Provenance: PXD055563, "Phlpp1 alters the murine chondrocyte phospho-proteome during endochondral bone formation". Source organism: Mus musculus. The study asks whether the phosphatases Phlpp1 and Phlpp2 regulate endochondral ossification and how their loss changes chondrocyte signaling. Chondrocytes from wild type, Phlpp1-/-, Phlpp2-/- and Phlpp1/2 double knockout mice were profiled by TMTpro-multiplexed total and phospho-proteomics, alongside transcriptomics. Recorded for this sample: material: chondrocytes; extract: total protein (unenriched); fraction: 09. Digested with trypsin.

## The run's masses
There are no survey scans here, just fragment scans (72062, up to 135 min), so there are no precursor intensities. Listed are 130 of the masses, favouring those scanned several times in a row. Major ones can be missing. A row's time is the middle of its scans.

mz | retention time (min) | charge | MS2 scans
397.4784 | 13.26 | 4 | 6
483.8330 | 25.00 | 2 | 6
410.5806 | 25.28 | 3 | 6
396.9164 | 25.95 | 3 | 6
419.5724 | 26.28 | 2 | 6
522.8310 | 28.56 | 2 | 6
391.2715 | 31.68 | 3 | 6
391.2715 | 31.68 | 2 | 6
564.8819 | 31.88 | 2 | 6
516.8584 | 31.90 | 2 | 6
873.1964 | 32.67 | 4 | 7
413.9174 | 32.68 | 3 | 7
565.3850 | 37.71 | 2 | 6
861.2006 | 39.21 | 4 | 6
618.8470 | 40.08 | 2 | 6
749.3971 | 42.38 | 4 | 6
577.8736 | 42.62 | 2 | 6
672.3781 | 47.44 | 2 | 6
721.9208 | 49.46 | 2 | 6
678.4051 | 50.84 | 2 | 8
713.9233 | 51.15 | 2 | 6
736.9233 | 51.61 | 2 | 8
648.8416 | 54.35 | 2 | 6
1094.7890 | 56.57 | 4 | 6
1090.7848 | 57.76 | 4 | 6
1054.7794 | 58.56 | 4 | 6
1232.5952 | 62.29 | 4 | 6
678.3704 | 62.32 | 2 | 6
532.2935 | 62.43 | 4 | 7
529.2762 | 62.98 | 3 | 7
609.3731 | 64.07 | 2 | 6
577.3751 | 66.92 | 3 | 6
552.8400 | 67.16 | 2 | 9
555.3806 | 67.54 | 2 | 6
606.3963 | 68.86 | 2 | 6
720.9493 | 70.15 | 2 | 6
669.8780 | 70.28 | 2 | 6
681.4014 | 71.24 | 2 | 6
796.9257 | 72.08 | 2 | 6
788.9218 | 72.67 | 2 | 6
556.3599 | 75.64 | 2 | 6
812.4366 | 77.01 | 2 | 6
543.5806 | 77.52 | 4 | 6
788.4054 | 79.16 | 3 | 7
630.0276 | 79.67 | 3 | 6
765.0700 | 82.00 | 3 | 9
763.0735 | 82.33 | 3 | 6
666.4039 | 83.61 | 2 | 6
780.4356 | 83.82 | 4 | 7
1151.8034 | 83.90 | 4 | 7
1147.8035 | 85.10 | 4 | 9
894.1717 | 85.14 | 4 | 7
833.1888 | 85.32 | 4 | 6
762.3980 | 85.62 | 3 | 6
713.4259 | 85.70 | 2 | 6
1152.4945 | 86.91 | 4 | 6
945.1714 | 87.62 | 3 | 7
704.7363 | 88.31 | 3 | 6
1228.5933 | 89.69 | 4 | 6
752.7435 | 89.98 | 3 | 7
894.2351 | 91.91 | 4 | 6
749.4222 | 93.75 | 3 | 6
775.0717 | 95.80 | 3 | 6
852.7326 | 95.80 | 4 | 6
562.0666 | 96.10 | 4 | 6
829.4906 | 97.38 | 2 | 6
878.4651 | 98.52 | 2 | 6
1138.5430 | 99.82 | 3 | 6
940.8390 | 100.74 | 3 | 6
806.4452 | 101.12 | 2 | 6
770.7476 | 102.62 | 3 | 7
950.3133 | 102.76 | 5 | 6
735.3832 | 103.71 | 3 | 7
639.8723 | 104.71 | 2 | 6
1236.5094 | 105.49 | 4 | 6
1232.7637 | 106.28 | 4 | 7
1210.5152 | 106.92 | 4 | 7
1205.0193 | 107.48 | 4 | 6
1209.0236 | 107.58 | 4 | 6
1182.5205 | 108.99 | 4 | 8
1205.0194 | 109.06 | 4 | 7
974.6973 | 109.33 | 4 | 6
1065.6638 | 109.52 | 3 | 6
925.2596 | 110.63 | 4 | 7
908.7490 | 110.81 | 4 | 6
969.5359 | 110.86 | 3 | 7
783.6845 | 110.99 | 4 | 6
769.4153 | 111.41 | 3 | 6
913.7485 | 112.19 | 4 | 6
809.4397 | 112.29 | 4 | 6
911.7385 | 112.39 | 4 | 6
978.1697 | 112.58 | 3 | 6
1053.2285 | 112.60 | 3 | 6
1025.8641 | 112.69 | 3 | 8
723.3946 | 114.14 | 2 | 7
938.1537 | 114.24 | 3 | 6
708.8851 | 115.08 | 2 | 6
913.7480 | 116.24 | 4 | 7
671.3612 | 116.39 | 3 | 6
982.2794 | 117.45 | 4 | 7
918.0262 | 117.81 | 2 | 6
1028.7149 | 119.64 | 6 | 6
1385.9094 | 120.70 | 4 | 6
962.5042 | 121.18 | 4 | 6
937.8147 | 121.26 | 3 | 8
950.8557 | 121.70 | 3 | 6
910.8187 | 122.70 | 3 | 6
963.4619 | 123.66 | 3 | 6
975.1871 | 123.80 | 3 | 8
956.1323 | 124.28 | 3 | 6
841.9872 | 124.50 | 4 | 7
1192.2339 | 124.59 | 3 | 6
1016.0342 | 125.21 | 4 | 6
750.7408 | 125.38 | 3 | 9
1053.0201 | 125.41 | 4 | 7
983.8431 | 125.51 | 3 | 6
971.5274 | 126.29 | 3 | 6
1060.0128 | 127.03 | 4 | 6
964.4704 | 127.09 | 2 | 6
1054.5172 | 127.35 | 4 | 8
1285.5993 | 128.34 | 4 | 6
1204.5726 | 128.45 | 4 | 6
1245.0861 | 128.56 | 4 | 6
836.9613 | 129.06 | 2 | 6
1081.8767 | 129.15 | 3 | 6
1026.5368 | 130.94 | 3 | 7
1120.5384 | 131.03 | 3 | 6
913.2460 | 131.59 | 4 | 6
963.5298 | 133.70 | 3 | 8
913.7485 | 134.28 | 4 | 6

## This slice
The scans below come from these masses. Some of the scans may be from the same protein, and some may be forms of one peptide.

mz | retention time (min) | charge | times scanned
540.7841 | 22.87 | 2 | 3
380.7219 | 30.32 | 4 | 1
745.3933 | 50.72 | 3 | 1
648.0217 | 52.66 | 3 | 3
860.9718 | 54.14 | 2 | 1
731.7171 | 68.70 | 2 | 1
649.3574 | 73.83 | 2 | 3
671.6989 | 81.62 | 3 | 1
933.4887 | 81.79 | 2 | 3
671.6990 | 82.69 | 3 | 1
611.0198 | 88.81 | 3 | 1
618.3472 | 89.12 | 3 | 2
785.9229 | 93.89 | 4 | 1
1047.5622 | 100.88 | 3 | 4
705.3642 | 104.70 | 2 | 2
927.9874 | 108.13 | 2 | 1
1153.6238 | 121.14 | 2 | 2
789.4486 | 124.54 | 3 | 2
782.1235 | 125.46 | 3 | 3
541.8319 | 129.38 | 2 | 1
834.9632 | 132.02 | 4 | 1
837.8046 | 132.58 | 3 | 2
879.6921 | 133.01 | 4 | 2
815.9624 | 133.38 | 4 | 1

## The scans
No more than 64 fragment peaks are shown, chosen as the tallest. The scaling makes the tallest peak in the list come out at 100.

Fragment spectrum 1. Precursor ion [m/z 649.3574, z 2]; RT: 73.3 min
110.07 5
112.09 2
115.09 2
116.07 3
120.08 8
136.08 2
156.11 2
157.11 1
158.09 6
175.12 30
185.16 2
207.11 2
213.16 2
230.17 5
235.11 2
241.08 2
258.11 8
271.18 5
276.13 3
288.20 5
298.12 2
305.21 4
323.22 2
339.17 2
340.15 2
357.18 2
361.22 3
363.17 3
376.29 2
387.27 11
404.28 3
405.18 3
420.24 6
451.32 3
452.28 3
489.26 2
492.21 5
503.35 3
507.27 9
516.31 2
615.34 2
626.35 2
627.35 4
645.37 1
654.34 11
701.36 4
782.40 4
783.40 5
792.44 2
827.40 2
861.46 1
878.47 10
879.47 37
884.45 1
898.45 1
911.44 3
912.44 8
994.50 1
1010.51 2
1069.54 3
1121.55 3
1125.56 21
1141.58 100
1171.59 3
Hits: {"(tmtpro)-DSFQEVLR": "99%"}
From: Collagen alpha-3(VI) chain (Col6a3, E9PWQ3)
Identified fragments:
ion	m/z
imm R-NH3	112.09
imm F	120.08
y1-H2O	157.11
y1-NH3	158.09
y1	175.12
y2-NH3	271.18
y2	288.20
whole tag	305.21
int(QEV-H2O)	339.17
int(QEV)	357.18
int(SFQ)	363.17
y3	387.27
int(FQE)	405.18
b1	420.24
b2-H2O	489.26
int(SFQE)	492.21
b2	507.27
y4	516.31
a3	626.35
y5-NH3	627.35
b3	654.34
b4	782.40
y7	878.47
b5	911.44
b6	1010.51

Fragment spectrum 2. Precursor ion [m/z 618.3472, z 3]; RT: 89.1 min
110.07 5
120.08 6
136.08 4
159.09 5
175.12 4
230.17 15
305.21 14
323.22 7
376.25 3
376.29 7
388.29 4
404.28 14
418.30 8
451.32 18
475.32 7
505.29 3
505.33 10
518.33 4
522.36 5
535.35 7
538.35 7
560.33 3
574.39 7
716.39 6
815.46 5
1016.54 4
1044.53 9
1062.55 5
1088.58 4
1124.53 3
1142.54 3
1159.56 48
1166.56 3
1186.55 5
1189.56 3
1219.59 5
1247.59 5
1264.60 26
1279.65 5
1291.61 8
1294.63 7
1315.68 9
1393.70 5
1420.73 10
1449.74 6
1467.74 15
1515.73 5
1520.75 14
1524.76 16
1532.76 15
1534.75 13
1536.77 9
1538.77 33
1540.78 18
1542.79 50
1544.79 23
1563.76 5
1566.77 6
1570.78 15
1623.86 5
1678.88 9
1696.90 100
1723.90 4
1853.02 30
Hits: {"(tmtpro)-VAVIQFSEDSK(tmtpro) and a sodium ion in place of a proton (+21.982 Da), position not fixed by the fragments": "40%"}
From: Collagen alpha-3(VI) chain (Col6a3, E9PWQ3), if the peptide is right
Identified fragments:
ion	m/z
imm F	120.08
whole tag	305.21
a1	376.29
b1	404.28
y1	451.32
b2	475.32
y2	538.35
b3	574.39
y7	1166.56
y8	1279.65
b9	1315.68
y10	1449.74
prec	1853.02

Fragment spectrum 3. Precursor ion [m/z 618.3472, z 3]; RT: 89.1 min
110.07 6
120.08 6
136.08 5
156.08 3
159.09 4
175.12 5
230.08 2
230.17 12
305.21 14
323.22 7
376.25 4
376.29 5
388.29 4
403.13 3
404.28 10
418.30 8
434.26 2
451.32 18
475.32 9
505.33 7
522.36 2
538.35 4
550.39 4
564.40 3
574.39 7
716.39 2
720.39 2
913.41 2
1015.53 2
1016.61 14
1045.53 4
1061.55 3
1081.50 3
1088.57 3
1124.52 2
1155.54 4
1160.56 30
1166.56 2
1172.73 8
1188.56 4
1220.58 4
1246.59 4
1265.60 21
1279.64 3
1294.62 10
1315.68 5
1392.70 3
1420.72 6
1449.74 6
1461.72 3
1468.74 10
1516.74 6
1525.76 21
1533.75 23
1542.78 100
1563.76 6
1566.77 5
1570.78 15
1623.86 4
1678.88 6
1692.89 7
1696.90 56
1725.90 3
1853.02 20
Hits: {"(tmtpro)-VAVIQFSEDSK(tmtpro) plus a sodium ion in place of a proton (+21.982 Da), site not determined": "40%"}
From: Collagen alpha-3(VI) chain (Col6a3, E9PWQ3), if the peptide is right
Identified fragments:
ion	m/z
imm F	120.08
whole tag	305.21
a1	376.29
b1	404.28
y1	451.32
b2	475.32
y2	538.35
b3	574.39
y7	1166.56
y8	1279.64
b9	1315.68
y10	1449.74
prec	1853.02

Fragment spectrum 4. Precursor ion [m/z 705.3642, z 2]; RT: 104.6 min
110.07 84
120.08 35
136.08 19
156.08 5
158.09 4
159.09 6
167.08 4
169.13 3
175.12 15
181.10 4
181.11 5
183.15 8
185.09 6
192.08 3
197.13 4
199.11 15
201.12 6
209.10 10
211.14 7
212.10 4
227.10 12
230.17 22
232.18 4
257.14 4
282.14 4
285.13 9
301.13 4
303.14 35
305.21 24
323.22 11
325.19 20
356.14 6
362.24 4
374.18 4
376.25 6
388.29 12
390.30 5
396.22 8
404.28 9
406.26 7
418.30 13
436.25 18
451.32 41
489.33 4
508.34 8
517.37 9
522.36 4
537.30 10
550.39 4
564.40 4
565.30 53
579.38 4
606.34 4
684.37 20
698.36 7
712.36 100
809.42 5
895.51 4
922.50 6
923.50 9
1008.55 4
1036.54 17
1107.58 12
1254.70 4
Hits: {"(tmtpro)-MEFPLNAHF": "99%"}
From: Collagen alpha-3(VI) chain (Col6a3, E9PWQ3)
Identified fragments:
ion	m/z
imm H	110.07
imm F	120.08
int(AH-CO)	181.11
int(PL-CO)	183.15
int(AH)	209.10
int(PL)	211.14
y2-H2O	285.13
y2	303.14
whole tag	305.21
int(PLN)	325.19
y3	374.18
int(PLNA)	396.22
b1	436.25
a2	537.30
b2	565.30
a3	684.37
y6	698.36
b3	712.36
b4	809.42
b5	922.50
a6	1008.55
b6	1036.54
b7	1107.58

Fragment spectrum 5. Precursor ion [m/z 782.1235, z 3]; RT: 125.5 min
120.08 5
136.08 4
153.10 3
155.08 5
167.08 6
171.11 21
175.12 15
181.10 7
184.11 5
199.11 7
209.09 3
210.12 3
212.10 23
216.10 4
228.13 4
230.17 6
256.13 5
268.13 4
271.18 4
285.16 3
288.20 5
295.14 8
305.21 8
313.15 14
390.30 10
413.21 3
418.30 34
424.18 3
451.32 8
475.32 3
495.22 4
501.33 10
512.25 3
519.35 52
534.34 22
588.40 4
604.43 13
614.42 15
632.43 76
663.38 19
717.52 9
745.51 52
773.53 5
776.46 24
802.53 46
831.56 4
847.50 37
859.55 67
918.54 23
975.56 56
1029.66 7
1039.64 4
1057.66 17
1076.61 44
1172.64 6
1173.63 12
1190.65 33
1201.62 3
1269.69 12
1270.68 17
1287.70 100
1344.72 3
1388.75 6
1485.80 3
Hits: {"(tmtpro)-LTLLGGPTPNTGAALEFVLR": "99%"}
From: Collagen alpha-3(VI) chain (Col6a3, E9PWQ3)
Identified fragments:
ion	m/z
imm F	120.08
int(GP)	155.08
int(LG)	171.11
y1	175.12
int(PT-H2O)	181.10
int(PN-CO)	184.11
int(PT)	199.11
int(PN)	212.10
int(NT)	216.10
int(LGG)	228.13
int(GPT)	256.13
y2-NH3	271.18
y2	288.20
int(TPN-H2O)	295.14
whole tag	305.21
int(TPN)	313.15
a1	390.30
b1	418.30
b2-H2O	501.33
int(PNTGAA)	512.25
b2	519.35
y4	534.34
a3	604.43
b3-H2O	614.42
b3	632.43
y5	663.38
a4	717.52
b4	745.51
y6	776.46
b5	802.53
a6	831.56
y7	847.50
b6	859.55
y8	918.54
y9	975.56
a8	1029.66
b8-H2O	1039.64
b8	1057.66
y10	1076.61
y11-H2O	1172.64
y11-NH3	1173.63
y11	1190.65
y12-H2O	1269.69
y12-NH3	1270.68
y12	1287.70
y13	1388.75
y14	1485.80

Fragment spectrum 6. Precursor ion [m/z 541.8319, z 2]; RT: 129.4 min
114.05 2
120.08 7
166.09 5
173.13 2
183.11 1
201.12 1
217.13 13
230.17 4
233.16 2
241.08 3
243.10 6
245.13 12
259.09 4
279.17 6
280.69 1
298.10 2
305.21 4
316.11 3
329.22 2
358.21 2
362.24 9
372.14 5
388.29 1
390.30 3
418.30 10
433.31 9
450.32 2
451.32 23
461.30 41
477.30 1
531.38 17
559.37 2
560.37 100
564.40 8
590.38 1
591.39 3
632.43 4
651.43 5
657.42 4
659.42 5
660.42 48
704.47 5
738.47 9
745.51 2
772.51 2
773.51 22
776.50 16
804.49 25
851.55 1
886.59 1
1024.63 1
Hits: {"(tmtpro)-GVVPFIF": "99%"}
From: Collagen alpha-3(VI) chain (Col6a3, E9PWQ3)
Identified fragments:
ion	m/z
imm F	120.08
y1	166.09
int(PF-CO)	217.13
int(PF)	245.13
y2	279.17
whole tag	305.21
int(PFI)	358.21
b1	362.24
a2	433.31
b2	461.30
b3	560.37
b4	657.42
a5	776.50
b5	804.49

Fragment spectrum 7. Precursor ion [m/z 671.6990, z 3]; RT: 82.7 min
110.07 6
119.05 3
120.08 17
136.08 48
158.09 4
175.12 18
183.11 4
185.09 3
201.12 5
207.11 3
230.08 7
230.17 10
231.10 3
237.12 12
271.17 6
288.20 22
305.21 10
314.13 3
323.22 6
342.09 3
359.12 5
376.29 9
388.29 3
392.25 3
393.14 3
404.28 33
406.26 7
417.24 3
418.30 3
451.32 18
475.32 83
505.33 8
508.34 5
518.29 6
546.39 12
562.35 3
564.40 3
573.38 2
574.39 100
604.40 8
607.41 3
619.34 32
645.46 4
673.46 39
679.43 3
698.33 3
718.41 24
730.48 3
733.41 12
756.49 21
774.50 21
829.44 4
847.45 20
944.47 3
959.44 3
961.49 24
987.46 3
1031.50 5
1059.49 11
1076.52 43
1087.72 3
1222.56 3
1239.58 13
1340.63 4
Hits: {"(tmtpro)-VAVVTYN(deam)NEVTTEIR": "95%"}
From: Collagen alpha-3(VI) chain (Col6a3, E9PWQ3)
Identified fragments:
ion	m/z
imm Y	136.08
y1-NH3	158.09
y1	175.12
int(VT-H2O)	183.11
int(VT)	201.12
int(N(deam)N)	230.08
int(TE)	231.10
y2-NH3	271.17
y2	288.20
whole tag	305.21
int(N(deam)NE)	359.12
a1	376.29
int(YN(deam)N)	393.14
b1	404.28
y3	417.24
b2	475.32
y4	518.29
a3	546.39
b3	574.39
y5	619.34
a4	645.46
b4	673.46
y6	718.41
b5-H2O	756.49
b5	774.50
y7-H2O	829.44
y7	847.45
y8-NH3	944.47
y8	961.49
y9-NH3	1059.49
y9	1076.52
y10-NH3	1222.56
y10	1239.58
y11	1340.63

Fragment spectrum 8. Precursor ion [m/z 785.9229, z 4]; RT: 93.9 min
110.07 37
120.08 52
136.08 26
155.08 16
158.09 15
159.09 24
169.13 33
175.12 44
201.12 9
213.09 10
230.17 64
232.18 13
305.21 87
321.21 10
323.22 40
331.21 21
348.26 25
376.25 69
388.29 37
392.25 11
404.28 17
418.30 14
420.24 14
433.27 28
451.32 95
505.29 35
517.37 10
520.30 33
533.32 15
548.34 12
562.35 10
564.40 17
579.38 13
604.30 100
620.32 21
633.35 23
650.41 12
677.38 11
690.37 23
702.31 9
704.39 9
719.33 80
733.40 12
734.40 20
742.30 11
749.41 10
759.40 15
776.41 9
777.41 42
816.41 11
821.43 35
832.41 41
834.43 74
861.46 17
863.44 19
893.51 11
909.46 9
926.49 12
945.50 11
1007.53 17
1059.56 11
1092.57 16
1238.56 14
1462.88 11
Hits: {"(tmtpro)-AEQGSGPVSGEK(tmtpro)DVVFLIDGSEGVR": "99%"}
From: Collagen alpha-3(VI) chain (Col6a3, E9PWQ3)
Identified fragments:
ion	m/z
imm F	120.08
int(GP)	155.08
y1-NH3	158.09
y1	175.12
whole tag	305.21
y3	331.21
a1	348.26
b1	376.25
b2	505.29
int(K(tmtpro)D)	548.34
int(EK(tmtpro))	562.35
y6	604.30
b3	633.35
int(EK(tmtpro)D)	677.38
b4	690.37
y7-NH3	702.31
y7	719.33
int(GEK(tmtpro)D)	734.40
a5	749.41
b5-H2O	759.40
b5	777.41
b6-H2O	816.41
y8	832.41
b6	834.43
y9	945.50
y10	1092.57

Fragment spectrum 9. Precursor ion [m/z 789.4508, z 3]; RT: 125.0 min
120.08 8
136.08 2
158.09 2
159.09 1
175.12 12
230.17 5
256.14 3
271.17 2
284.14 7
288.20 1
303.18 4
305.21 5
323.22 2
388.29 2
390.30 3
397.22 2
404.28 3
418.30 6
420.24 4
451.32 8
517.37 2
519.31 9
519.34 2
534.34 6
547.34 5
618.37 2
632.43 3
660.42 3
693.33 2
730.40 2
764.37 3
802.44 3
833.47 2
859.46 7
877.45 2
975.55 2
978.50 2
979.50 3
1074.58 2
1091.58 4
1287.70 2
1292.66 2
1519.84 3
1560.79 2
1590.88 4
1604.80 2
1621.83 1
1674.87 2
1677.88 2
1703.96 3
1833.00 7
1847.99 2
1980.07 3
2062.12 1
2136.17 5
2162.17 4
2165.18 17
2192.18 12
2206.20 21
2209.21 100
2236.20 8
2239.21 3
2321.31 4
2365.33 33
Hits: none found

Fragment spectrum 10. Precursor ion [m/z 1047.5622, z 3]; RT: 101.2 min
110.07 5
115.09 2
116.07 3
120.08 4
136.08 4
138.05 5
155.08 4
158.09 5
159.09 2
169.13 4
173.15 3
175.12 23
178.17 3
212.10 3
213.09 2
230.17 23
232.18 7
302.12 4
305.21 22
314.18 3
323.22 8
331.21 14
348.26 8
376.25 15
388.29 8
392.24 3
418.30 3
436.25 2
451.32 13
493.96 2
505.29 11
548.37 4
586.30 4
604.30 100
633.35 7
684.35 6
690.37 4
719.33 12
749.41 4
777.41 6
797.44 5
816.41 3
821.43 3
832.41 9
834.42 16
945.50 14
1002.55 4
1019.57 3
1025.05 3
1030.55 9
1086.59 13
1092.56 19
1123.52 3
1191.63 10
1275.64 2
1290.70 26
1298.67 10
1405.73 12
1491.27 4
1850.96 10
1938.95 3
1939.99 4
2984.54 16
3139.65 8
Same neutral mass as scan 8, at another charge, but 7 min later. Shared peaks include that scan's b6, y1, y3, y6, y7, y8, y9 and y10.
Hits: {"(tmtpro)-AEQGSGPVSGEK(tmtpro)DVVFLIDGSEGVR": "99%"}
From: Collagen alpha-3(VI) chain (Col6a3, E9PWQ3)
Identified fragments:
ion	m/z
imm F	120.08
int(GP)	155.08
y1-NH3	158.09
y1	175.12
whole tag	305.21
y3-NH3	314.18
y3	331.21
a1	348.26
b1	376.25
b2	505.29
y6-H2O	586.30
y6	604.30
b3	633.35
b4	690.37
y7	719.33
a5	749.41
b5	777.41
b6-H2O	816.41
y8	832.41
b6	834.42
y9	945.50
a8	1002.55
b15^2	1025.05
b8	1030.55
y10	1092.56
y11	1191.63
y12	1290.70
y13	1405.73
b13	1850.96

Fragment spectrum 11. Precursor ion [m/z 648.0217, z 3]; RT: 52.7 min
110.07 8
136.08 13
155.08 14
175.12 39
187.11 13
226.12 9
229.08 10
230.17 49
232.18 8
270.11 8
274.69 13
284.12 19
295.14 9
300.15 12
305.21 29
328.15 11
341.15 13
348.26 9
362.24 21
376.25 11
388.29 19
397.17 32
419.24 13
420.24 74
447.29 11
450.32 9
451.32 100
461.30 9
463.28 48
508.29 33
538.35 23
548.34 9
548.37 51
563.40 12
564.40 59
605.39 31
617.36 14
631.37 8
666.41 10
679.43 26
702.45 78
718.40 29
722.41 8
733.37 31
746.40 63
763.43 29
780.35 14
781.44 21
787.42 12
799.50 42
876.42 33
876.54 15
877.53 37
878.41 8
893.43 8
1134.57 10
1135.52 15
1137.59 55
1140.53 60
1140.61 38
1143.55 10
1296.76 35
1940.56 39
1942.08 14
Hits: {"(tmtpro)-GTPGEPGADGPPGPK(tmtpro)": "99%"}
From: Collagen alpha-3(VI) chain (Col6a3, E9PWQ3)
Identified fragments:
ion	m/z
int(PGA)	226.12
int(DGP)	270.11
y2^2	274.69
int(PGE)	284.12
whole tag	305.21
int(GEPG)	341.15
b1	362.24
y1	451.32
b2	463.28
y2	548.37
y3	605.39
b4	617.36
y4	702.45
a5	718.40
b5	746.40
y5	799.50
b10	1143.55

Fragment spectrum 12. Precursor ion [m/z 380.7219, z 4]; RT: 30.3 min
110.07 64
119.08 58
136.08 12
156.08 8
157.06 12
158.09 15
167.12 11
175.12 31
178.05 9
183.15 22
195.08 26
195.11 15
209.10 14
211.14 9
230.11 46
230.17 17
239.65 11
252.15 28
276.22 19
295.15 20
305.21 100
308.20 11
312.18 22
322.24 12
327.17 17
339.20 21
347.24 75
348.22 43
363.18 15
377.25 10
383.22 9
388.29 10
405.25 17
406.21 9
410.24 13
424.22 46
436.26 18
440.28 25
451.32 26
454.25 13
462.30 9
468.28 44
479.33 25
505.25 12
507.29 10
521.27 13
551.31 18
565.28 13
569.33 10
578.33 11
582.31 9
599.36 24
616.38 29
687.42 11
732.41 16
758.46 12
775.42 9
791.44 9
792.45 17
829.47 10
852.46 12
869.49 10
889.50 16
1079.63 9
Hits: {"(tmtpro)-TQPPPLQAAHR": "99%"}
From: Collagen alpha-3(VI) chain (Col6a3, E9PWQ3)
Identified fragments:
ion	m/z
imm H	110.07
y1-NH3	158.09
y1	175.12
y2-NH3	295.15
whole tag	305.21
y2	312.18
y3	383.22
y4	454.25
prec^3	507.29
y5-NH3	565.28
y5	582.31
y7-NH3	775.42
y7	792.45
y8	889.50

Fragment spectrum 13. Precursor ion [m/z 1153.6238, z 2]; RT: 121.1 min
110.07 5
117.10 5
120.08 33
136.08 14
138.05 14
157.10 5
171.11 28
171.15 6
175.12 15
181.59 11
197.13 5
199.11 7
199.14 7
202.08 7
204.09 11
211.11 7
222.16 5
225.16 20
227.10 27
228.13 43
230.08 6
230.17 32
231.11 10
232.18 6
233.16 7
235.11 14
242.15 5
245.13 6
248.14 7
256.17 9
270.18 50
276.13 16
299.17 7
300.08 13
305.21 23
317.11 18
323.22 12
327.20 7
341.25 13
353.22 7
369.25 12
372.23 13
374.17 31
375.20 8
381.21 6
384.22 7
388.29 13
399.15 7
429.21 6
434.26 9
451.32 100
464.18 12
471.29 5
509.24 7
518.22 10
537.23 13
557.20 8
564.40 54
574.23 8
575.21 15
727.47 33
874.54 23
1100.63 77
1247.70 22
Hits: {"IGVVQFSNDVFPEFYLK(tmtpro)": "99%"}
From: Collagen alpha-3(VI) chain (Col6a3, E9PWQ3)
Identified fragments:
ion	m/z
imm F	120.08
imm Y	136.08
int(GV)	157.10
b2	171.11
int(VV-CO)	171.15
int(PE-CO)	199.11
int(VV)	199.14
int(SN)	202.08
int(PE)	227.10
int(VQ)	228.13
int(ND)	230.08
int(FS)	235.11
int(FP)	245.13
int(QF-CO)	248.14
int(GVV)	256.17
b3	270.18
int(QF)	276.13
whole tag	305.21
int(SND)	317.11
int(VVQ)	327.20
a4	341.25
b4	369.25
int(FPE)	374.17
int(VQF)	375.20
int(GVVQ)	384.22
y1	451.32
int(FSND)	464.18
int(PEFY)	537.23
y2	564.40
y3	727.47
y4	874.54
y6	1100.63
y7	1247.70

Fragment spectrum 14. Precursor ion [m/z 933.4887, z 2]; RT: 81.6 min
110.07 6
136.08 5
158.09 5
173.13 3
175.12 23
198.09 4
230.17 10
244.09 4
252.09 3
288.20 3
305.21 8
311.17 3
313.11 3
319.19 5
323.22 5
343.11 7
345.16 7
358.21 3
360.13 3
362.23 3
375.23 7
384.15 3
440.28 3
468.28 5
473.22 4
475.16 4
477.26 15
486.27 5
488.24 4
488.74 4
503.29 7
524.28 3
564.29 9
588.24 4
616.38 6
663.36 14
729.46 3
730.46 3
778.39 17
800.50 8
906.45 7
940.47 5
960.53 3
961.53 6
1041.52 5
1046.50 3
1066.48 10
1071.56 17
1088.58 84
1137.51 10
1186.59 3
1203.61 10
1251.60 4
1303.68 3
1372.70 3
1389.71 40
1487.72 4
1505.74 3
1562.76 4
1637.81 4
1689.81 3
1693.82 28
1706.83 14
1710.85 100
Hits: {"(tmtpro)-GDSVDQC(cam)ALIQSIR": "99%"}
From: Collagen alpha-3(VI) chain (Col6a3, E9PWQ3)
Identified fragments:
ion	m/z
y1-NH3	158.09
y1	175.12
int(DQ)	244.09
y2	288.20
whole tag	305.21
int(C(cam)AL)	345.16
y3-NH3	358.21
int(QC(cam)A)	360.13
b1	362.23
y3	375.23
int(QC(cam)AL)	473.22
int(DQC(cam)A)	475.16
b2	477.26
y4-NH3	486.27
y4	503.29
b3	564.29
y5	616.38
b4	663.36
y6	729.46
b5	778.39
y7	800.50
b6	906.45
y8	960.53
b7	1066.48
y9-NH3	1071.56
y9	1088.58
b8	1137.51
y10-NH3	1186.59
y10	1203.61
y12	1389.71
y13-NH3	1487.72

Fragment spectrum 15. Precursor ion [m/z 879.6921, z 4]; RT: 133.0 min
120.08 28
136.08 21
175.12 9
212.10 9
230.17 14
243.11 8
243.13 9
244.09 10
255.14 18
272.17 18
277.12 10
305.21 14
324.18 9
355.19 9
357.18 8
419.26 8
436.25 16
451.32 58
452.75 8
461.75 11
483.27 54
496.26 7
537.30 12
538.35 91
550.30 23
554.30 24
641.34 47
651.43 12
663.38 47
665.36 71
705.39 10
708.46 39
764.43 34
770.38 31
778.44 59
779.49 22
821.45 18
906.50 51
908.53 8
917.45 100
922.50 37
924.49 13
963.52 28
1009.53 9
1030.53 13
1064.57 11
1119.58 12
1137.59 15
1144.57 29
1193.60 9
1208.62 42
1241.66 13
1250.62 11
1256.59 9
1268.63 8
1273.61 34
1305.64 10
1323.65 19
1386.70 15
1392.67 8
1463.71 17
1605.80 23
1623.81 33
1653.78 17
Hits: {"(tmtpro)-MTQLQGTM(ox)GLGNAIEYTIENIFESAPNPR": "99%"}
From: Collagen alpha-3(VI) chain (Col6a3, E9PWQ3)
Identified fragments:
ion	m/z
imm F	120.08
imm Y	136.08
y1	175.12
int(PN)	212.10
int(GNA)	243.11
int(IE)	243.13
int(EN)	244.09
y2-NH3	255.14
y2	272.17
int(FE)	277.12
whole tag	305.21
int(IEN)	357.18
b1	436.25
y4	483.27
b2	537.30
y5	554.30
y6	641.34
b3	665.36
y7	770.38
b4	778.44
b5	906.50
y8	917.45
b6	963.52
y9	1030.53
b7	1064.57
y10	1144.57
b8-H2O	1193.60
b9-H2O	1250.62
y11-NH3	1256.59
b9	1268.63
y11	1273.61
y12	1386.70
b13-H2O	1605.80
b13	1623.81

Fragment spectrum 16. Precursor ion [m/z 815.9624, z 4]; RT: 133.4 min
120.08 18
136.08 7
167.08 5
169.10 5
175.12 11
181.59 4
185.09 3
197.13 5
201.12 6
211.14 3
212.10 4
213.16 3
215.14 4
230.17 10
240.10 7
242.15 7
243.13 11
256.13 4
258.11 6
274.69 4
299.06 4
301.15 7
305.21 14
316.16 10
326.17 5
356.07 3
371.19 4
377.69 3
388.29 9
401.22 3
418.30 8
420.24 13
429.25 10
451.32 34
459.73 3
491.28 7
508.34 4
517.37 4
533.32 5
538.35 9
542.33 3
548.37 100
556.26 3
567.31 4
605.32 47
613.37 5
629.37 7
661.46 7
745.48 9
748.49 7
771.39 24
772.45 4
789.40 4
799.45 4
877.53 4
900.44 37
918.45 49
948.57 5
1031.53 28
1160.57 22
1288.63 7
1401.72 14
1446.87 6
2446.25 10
Hits: {"(tmtpro)-N(deam)ANPSELEQIVLSPAFILAAESLPK(tmtpro)": "99%"}
From: Collagen alpha-3(VI) chain (Col6a3, E9PWQ3)
Identified fragments:
ion	m/z
imm F	120.08
int(PS-H2O)	167.08
int(PA)	169.10
int(PS)	185.09
int(LS)	201.12
int(LP)	211.14
int(NP)	212.10
int(IV)	213.16
int(EL-CO)	215.14
int(EQ-H2O)	240.10
int(QI)	242.15
int(EL)	243.13
int(SPA)	256.13
int(EQ)	258.11
y2^2	274.69
whole tag	305.21
int(PAF)	316.16
int(LEQ)	371.19
b1	420.24
int(PAFI)	429.25
y1	451.32
b2	491.28
int(PAFIL)	542.33
y2	548.37
int(PSELE)	556.26
b3	605.32
int(PAFILA)	613.37
y3	661.46
y4	748.49
b5-H2O	771.39
y12-NH3^2	772.45
b5	789.40
y5	877.53
b6-H2O	900.44
b6	918.45
y6	948.57
b7	1031.53
b8	1160.57
b9	1288.63
b10	1401.72

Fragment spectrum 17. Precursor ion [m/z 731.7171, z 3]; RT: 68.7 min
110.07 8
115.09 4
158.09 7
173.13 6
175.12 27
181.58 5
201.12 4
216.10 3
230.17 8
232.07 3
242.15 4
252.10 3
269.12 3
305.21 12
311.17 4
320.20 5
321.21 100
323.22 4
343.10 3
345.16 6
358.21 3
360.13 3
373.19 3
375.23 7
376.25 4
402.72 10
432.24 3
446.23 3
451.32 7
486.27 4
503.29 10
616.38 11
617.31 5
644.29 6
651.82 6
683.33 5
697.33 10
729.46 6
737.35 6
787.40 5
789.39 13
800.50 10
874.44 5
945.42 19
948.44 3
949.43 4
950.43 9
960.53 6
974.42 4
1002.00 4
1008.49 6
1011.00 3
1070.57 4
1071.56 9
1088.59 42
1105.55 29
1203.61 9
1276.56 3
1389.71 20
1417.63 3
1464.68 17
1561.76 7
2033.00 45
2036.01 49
Relative to scan 14, the neutral mass is about 327.17 Da heavier. The peaks in common include that scan's y4, y5, y6, y7, y8, y9, y10 and y12. Moved by the same mass: scan 14's b5 to 1105.55 (b8 here), b8 to 1464.68 (b11 here).
Hits: {"(tmtpro)-GNRGDSVDQC(cam)ALIQSIR": "99%"}
From: Collagen alpha-3(VI) chain (Col6a3, E9PWQ3)
Identified fragments:
ion	m/z
y1-NH3	158.09
int(SI-CO)	173.13
y1	175.12
int(SI)	201.12
int(QS)	216.10
int(C(cam)A)	232.07
int(IQ)	242.15
whole tag	305.21
int(C(cam)AL)	345.16
y3-NH3	358.21
int(QC(cam)A)	360.13
y3	375.23
b5^2	402.72
b6^2	446.23
y4-NH3	486.27
y4	503.29
y5	616.38
b9^2	617.31
b10^2	697.33
y6	729.46
b5-NH3	787.40
b12^2	789.39
y7	800.50
b6-NH3	874.44
y8	960.53
y9-H2O	1070.57
y9-NH3	1071.56
y9	1088.59
b8	1105.55
y10	1203.61
y12	1389.71
b11	1464.68
y14	1561.76

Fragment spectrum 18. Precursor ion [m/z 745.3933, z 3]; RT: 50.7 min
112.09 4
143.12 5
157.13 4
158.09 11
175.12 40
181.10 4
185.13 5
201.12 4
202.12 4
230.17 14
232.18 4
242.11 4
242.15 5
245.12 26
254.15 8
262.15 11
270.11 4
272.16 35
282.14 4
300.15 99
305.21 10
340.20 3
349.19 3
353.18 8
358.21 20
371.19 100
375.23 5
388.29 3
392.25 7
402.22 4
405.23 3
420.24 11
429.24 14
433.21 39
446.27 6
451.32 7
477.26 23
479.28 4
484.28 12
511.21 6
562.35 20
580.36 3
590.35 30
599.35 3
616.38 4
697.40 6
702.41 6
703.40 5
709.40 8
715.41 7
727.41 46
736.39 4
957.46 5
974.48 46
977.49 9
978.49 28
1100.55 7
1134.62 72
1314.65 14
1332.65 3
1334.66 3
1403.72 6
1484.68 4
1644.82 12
Hits: {"(tmtpro)-DGIPGSPGDPGK(tmtpro)DGGSGR": "90%"}
From: Collagen alpha-3(VI) chain (Col6a3, E9PWQ3)
Identified fragments:
ion	m/z
imm R-NH3	112.09
y1-NH3	158.09
y1	175.12
int(PGS)	242.11
int(PGD)	270.11
whole tag	305.21
a1	392.25
b1	420.24
y5	433.21
b2	477.26
int(PGSPGD)	511.21
a3	562.35
b3	590.35
int(DPGK(tmtpro))	702.41
b9	1100.55
y9	1134.62
y12	1403.72
y15	1644.82

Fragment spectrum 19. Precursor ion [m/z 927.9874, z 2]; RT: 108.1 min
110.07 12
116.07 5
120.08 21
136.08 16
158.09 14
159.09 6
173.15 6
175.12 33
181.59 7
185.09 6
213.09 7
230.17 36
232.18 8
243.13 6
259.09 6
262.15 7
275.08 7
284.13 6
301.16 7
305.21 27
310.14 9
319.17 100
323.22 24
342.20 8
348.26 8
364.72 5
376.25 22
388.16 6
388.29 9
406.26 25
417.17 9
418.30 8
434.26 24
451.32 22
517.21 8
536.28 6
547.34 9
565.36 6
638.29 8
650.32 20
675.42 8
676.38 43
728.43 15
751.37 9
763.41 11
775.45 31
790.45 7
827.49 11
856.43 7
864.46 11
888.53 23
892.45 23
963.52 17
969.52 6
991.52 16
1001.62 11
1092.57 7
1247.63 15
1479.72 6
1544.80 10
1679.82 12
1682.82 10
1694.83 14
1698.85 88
Hits: {"(tmtpro)-AC(cam)NLEVILGFDGSR": "99%"}
From: Collagen alpha-3(VI) chain (Col6a3, E9PWQ3)
Identified fragments:
ion	m/z
imm F	120.08
y1-NH3	158.09
y1	175.12
y2	262.15
y3-H2O	301.16
whole tag	305.21
y3	319.17
int(LEV)	342.20
a1	348.26
b1	376.25
int(C(cam)NL)	388.16
y4-NH3	417.17
int(C(cam)NLE)	517.21
b2	536.28
y6	638.29
b3	650.32
y7	751.37
b4	763.41
y8	864.46
b5	892.45
y9	963.52
b6	991.52
y10	1092.57
y13	1479.72

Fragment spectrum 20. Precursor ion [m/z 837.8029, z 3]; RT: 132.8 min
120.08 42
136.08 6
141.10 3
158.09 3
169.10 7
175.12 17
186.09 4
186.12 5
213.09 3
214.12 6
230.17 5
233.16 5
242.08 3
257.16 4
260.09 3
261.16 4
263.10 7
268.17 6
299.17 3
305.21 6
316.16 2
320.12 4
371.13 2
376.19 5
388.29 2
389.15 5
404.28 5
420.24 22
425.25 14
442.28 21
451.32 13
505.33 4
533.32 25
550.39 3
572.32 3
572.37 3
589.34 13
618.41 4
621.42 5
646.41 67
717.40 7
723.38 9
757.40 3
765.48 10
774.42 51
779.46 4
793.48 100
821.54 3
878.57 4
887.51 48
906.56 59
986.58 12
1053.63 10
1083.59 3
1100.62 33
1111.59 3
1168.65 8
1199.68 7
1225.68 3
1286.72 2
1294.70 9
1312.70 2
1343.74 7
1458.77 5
Hits: {"(tmtpro)-DILFLFDGSVNVLGQFPAVR": "99%"}
From: Collagen alpha-3(VI) chain (Col6a3, E9PWQ3)
Identified fragments:
ion	m/z
imm F	120.08
int(PA-CO)	141.10
y1-NH3	158.09
int(PA)	169.10
y1	175.12
int(GQ)	186.09
int(VN-CO)	186.12
int(VN)	214.12
int(LF-CO)	233.16
int(DGS-H2O)	242.08
y2-NH3	257.16
int(DGS)	260.09
int(LF)	261.16
int(FD)	263.10
int(PAV)	268.17
int(LGQ)	299.17
whole tag	305.21
int(FPA)	316.16
int(FDG)	320.12
int(LFD)	376.19
b1	420.24
y4-NH3	425.25
y4	442.28
a2	505.33
b2	533.32
y5-NH3	572.32
y5	589.34
a3	618.41
b3	646.41
y6	717.40
y7-NH3	757.40
a4	765.48
y7	774.42
b4	793.48
a5	878.57
y8	887.51
b5	906.56
y9	986.58
b6	1053.63
y10-NH3	1083.59
y10	1100.62
b7	1168.65
y11	1199.68
b8	1225.68
y12	1286.72
b9-H2O	1294.70
b9	1312.70
y13	1343.74
y14	1458.77

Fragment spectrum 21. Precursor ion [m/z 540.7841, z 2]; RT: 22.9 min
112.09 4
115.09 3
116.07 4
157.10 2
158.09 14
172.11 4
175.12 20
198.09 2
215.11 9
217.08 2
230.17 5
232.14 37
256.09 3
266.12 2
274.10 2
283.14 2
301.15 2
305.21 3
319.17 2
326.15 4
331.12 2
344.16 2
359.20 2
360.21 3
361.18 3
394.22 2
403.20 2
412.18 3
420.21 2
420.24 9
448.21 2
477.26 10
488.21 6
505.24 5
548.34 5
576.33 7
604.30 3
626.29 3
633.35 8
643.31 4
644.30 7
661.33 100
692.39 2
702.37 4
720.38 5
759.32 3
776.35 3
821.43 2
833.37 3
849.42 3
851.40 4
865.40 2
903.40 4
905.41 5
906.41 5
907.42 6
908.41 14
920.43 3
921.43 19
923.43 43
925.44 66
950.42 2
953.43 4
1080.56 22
Hits: {"(tmtpro)-DGVGSEGR": "99%"}
From: Collagen alpha-3(VI) chain (Col6a3, E9PWQ3)
Identified fragments:
ion	m/z
imm R-NH3	112.09
int(GV)	157.10
y1-NH3	158.09
y1	175.12
y2-NH3	215.11
int(SE)	217.08
y2	232.14
int(GSE-H2O)	256.09
int(GSE)	274.10
int(GVGS)	301.15
whole tag	305.21
int(GSEG)	331.12
y3-NH3	344.16
y3	361.18
b1	420.24
y4	448.21
b2	477.26
y5-NH3	488.21
y5	505.24
a3	548.34
b3	576.33
y6	604.30
b4	633.35
y7-H2O	643.31
y7-NH3	644.30
y7	661.33
a5	692.39
b5-H2O	702.37
b5	720.38
a6	821.43
b6	849.42
prec	1080.56

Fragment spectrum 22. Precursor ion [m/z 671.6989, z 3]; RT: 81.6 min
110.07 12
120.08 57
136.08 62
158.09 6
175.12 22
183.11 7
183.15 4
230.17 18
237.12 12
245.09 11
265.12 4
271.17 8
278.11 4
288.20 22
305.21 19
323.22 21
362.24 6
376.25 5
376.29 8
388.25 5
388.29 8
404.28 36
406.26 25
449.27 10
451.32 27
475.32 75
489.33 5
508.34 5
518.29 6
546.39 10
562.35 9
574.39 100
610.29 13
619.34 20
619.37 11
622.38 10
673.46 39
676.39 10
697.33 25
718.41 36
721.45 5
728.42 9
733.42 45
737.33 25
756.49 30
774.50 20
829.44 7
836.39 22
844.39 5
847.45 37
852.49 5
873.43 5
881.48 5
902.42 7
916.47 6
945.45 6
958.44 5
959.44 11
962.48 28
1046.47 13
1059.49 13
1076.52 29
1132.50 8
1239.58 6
Same precursor as scan 7. A modification may sit on another residue here, which would move the fragments between the two sites. Shared peaks include that scan's y1, y2, y4, y5, y6, y7, y9 and y10.
Hits: {"(tmtpro)-VAVVTYNN(deam)EVTTEIR": "99%"}
From: Collagen alpha-3(VI) chain (Col6a3, E9PWQ3)
Identified fragments:
ion	m/z
imm Y	136.08
y1-NH3	158.09
y1	175.12
int(TY-CO)	237.12
int(TY)	265.12
y2-NH3	271.17
int(YN)	278.11
y2	288.20
whole tag	305.21
a1	376.29
b1	404.28
b2	475.32
y4	518.29
a3	546.39
b3	574.39
y5	619.34
b4	673.46
y6	718.41
b5-H2O	756.49
b5	774.50
y7-H2O	829.44
y7	847.45
y8-NH3	945.45
y8	962.48
y9-NH3	1059.49
y9	1076.52
y10	1239.58

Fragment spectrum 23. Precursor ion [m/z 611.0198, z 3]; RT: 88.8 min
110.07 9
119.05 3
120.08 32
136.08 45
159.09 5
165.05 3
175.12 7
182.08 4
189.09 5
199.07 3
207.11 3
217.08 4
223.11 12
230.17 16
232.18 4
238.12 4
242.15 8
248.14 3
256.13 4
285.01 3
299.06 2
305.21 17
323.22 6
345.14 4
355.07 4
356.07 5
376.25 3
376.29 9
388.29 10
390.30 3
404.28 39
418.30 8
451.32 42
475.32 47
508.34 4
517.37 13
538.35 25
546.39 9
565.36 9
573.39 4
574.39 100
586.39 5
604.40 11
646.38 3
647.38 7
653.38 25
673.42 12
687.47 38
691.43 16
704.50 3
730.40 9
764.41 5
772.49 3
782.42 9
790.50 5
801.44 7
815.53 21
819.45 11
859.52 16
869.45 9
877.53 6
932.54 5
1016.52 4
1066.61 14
Hits: {"(tmtpro)-VAVIQFSEDSK(tmtpro)": "99%"}
From: Collagen alpha-3(VI) chain (Col6a3, E9PWQ3)
Identified fragments:
ion	m/z
imm F	120.08
int(SE-CO)	189.09
int(SE-H2O)	199.07
int(SE)	217.08
int(IQ)	242.15
whole tag	305.21
a1	376.29
b1	404.28
y1	451.32
b2	475.32
y2	538.35
a3	546.39
b3	574.39
y3	653.38
b4	687.47
y4-H2O	764.41
y4	782.42
b5	815.53
y5	869.45
y6	1016.52

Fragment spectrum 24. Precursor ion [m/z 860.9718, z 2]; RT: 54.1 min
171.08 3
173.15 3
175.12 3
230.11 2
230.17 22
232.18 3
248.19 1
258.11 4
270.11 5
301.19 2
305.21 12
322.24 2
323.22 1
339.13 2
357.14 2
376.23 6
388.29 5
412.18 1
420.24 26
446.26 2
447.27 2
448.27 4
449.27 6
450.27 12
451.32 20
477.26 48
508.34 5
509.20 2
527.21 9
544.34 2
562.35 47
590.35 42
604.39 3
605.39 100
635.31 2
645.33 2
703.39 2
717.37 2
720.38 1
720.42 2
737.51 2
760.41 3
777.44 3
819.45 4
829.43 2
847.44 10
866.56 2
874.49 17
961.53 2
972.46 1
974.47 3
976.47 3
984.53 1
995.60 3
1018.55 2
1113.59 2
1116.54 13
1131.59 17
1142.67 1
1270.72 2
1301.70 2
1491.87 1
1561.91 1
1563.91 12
Relative to scan 18, the neutral mass is about 513.23 Da lighter. The peaks in common include scan 18's b1, b2 and b3. Moved by the same mass: scan 18's y15 to 1131.59 (y9 here).
Hits: {"(tmtpro)-DGIP(ox)GSPGDPGK(tmtpro)": "90%"}
From: Collagen alpha-3(VI) chain (Col6a3, E9PWQ3)
Identified fragments:
ion	m/z
int(P(ox)G)	171.08
int(P(ox)GS)	258.11
int(PGD)	270.11
whole tag	305.21
int(SPGD)	357.14
int(P(ox)GSPG)	412.18
b1	420.24
a2	449.27
y1	451.32
b2	477.26
y2	508.34
int(P(ox)GSPGD)	527.21
a3	562.35
b3	590.35
y3	605.39
b4	703.39
y4	720.42
b5	760.41
y5	777.44
a6	819.45
b6-H2O	829.43
b6	847.44
y6	874.49
y7	961.53
y8	1018.55
y9-H2O	1113.59
b9	1116.54
y9	1131.59
y11	1301.70

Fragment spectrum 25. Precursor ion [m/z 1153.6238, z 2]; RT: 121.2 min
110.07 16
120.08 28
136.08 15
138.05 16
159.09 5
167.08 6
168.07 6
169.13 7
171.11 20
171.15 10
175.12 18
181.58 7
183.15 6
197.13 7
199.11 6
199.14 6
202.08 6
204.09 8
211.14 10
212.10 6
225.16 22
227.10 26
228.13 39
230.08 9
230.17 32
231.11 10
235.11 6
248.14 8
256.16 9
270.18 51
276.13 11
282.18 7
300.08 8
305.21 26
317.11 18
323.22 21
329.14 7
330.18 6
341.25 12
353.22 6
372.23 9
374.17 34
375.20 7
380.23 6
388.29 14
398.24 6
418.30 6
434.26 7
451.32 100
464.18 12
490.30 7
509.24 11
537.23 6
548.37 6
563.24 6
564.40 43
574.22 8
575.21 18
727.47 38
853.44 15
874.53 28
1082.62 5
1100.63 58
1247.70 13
The same precursor as scan 13 and at about the same time. The peaks in common include scan 13's b2, b3, y1, y2, y3, y4, y6 and y7.
Hits: {"IGVVQFSNDVFPEFYLK(tmtpro)": "98%"}
From: Collagen alpha-3(VI) chain (Col6a3, E9PWQ3)
Identified fragments:
ion	m/z
imm F	120.08
imm Y	136.08
b2	171.11
int(GVV)	256.16
b3	270.18
whole tag	305.21
int(SND)	317.11
int(NDV)	329.14
int(FPE)	374.17
int(VQF)	375.20
y1	451.32
int(FSND)	464.18
int(PEFY)	537.23
y2	564.40
y3	727.47
y4	874.53
y6-H2O	1082.62
y6	1100.63
y7	1247.70

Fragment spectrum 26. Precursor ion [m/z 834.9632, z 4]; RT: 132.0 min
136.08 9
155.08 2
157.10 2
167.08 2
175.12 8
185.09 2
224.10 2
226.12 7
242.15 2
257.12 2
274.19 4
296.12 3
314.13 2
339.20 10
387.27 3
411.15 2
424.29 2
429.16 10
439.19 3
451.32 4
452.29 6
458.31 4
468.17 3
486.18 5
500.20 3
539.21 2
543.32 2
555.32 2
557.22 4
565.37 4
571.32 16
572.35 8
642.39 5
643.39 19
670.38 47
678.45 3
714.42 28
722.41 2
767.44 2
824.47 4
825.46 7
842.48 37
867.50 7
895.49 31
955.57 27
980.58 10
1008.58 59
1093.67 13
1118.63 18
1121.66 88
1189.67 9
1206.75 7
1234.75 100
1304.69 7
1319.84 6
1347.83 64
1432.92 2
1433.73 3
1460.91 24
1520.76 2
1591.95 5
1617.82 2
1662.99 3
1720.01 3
Hits: {"(tmtpro)-EHVPQLLLLLMAGPSEDAYLQAANALVR": "99%"}
From: Collagen alpha-3(VI) chain (Col6a3, E9PWQ3)
Identified fragments:
ion	m/z
imm Y	136.08
int(GP)	155.08
int(PS-CO)	157.10
int(PS-H2O)	167.08
y1	175.12
int(PS)	185.09
int(PQ)	226.12
int(QL)	242.15
int(AAN)	257.12
y2	274.19
int(PSE-H2O)	296.12
int(PSE)	314.13
int(PQL)	339.20
y3	387.27
int(PSED)	429.16
int(PQLL)	452.29
y4	458.31
int(PSEDA)	500.20
a2	543.32
y5-NH3	555.32
int(PQLLL)	565.37
b2	571.32
y5	572.35
a3	642.39
y6	643.39
b3	670.38
int(PQLLLL)	678.45
y7	714.42
b4	767.44
y8-NH3	825.46
y8	842.48
a5	867.50
b5	895.49
y9	955.57
a6	980.58
b6	1008.58
a7	1093.67
y10	1118.63
b7	1121.66
y11	1189.67
a8	1206.75
b8	1234.75
y12	1304.69
a9	1319.84
b9	1347.83
a10	1432.92
y13	1433.73
b10	1460.91
y14	1520.76
b11	1591.95
y15	1617.82
b12	1662.99
b13	1720.01

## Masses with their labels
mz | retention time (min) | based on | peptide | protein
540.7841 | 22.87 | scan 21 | (tmtpro)-DGVGSEGR | Col6a3
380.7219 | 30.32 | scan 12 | (tmtpro)-TQPPPLQAAHR | Col6a3
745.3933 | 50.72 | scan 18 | (tmtpro)-DGIPGSPGDPGK(tmtpro)DGGSGR | Col6a3
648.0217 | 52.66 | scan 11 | (tmtpro)-GTPGEPGADGPPGPK(tmtpro) | Col6a3
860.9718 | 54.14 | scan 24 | (tmtpro)-DGIP(ox)GSPGDPGK(tmtpro) | Col6a3
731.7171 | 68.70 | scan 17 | (tmtpro)-GNRGDSVDQC(cam)ALIQSIR | Col6a3
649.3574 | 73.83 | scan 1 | (tmtpro)-DSFQEVLR | Col6a3
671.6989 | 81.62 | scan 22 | (tmtpro)-VAVVTYNN(deam)EVTTEIR | Col6a3
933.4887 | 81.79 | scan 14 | (tmtpro)-GDSVDQC(cam)ALIQSIR | Col6a3
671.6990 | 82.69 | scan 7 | (tmtpro)-VAVVTYN(deam)NEVTTEIR | Col6a3
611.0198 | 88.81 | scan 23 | (tmtpro)-VAVIQFSEDSK(tmtpro) | Col6a3
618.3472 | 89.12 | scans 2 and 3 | (tmtpro)-VAVIQFSEDSK(tmtpro) + a sodium ion in place of a proton (+21.982 Da) (site open) (only a guess) | Col6a3, if the peptide is right
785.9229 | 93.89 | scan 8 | (tmtpro)-AEQGSGPVSGEK(tmtpro)DVVFLIDGSEGVR | Col6a3
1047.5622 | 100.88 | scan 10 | (tmtpro)-AEQGSGPVSGEK(tmtpro)DVVFLIDGSEGVR | Col6a3
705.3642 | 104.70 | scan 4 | (tmtpro)-MEFPLNAHF | Col6a3
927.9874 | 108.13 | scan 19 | (tmtpro)-AC(cam)NLEVILGFDGSR | Col6a3
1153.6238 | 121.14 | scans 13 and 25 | IGVVQFSNDVFPEFYLK(tmtpro) | Col6a3
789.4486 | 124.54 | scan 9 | unlabelled | -
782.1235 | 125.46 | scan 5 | (tmtpro)-LTLLGGPTPNTGAALEFVLR | Col6a3
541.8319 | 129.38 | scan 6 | (tmtpro)-GVVPFIF | Col6a3
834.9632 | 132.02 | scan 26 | (tmtpro)-EHVPQLLLLLMAGPSEDAYLQAANALVR | Col6a3
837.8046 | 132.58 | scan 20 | (tmtpro)-DILFLFDGSVNVLGQFPAVR | Col6a3
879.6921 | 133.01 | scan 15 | (tmtpro)-MTQLQGTM(ox)GLGNAIEYTIENIFESAPNPR | Col6a3
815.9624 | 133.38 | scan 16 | (tmtpro)-N(deam)ANPSELEQIVLSPAFILAAESLPK(tmtpro) | Col6a3

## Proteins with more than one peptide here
- Scans 1, 4, 5, 6, 7, 8, 10, 11, 12, 13, 14, 15, 16, 17, 18, 19, 20, 21, 22, 23, 24, 25 and 26: 20 peptides of Collagen alpha-3(VI) chain (Col6a3, E9PWQ3). These scans cover residues 740-767, 836-855, 966-972, 976-1000, 1014-1038, 1095-1114, 1268-1287, 1472-1488, 1650-1657, 1831-1844, 2182-2199, 2296-2303, 2320-2334, 2365-2381, 2442-2456, 2703-2731 and 3195-3205 of its 3284 residues. Scans 2 and 3 may belong here too.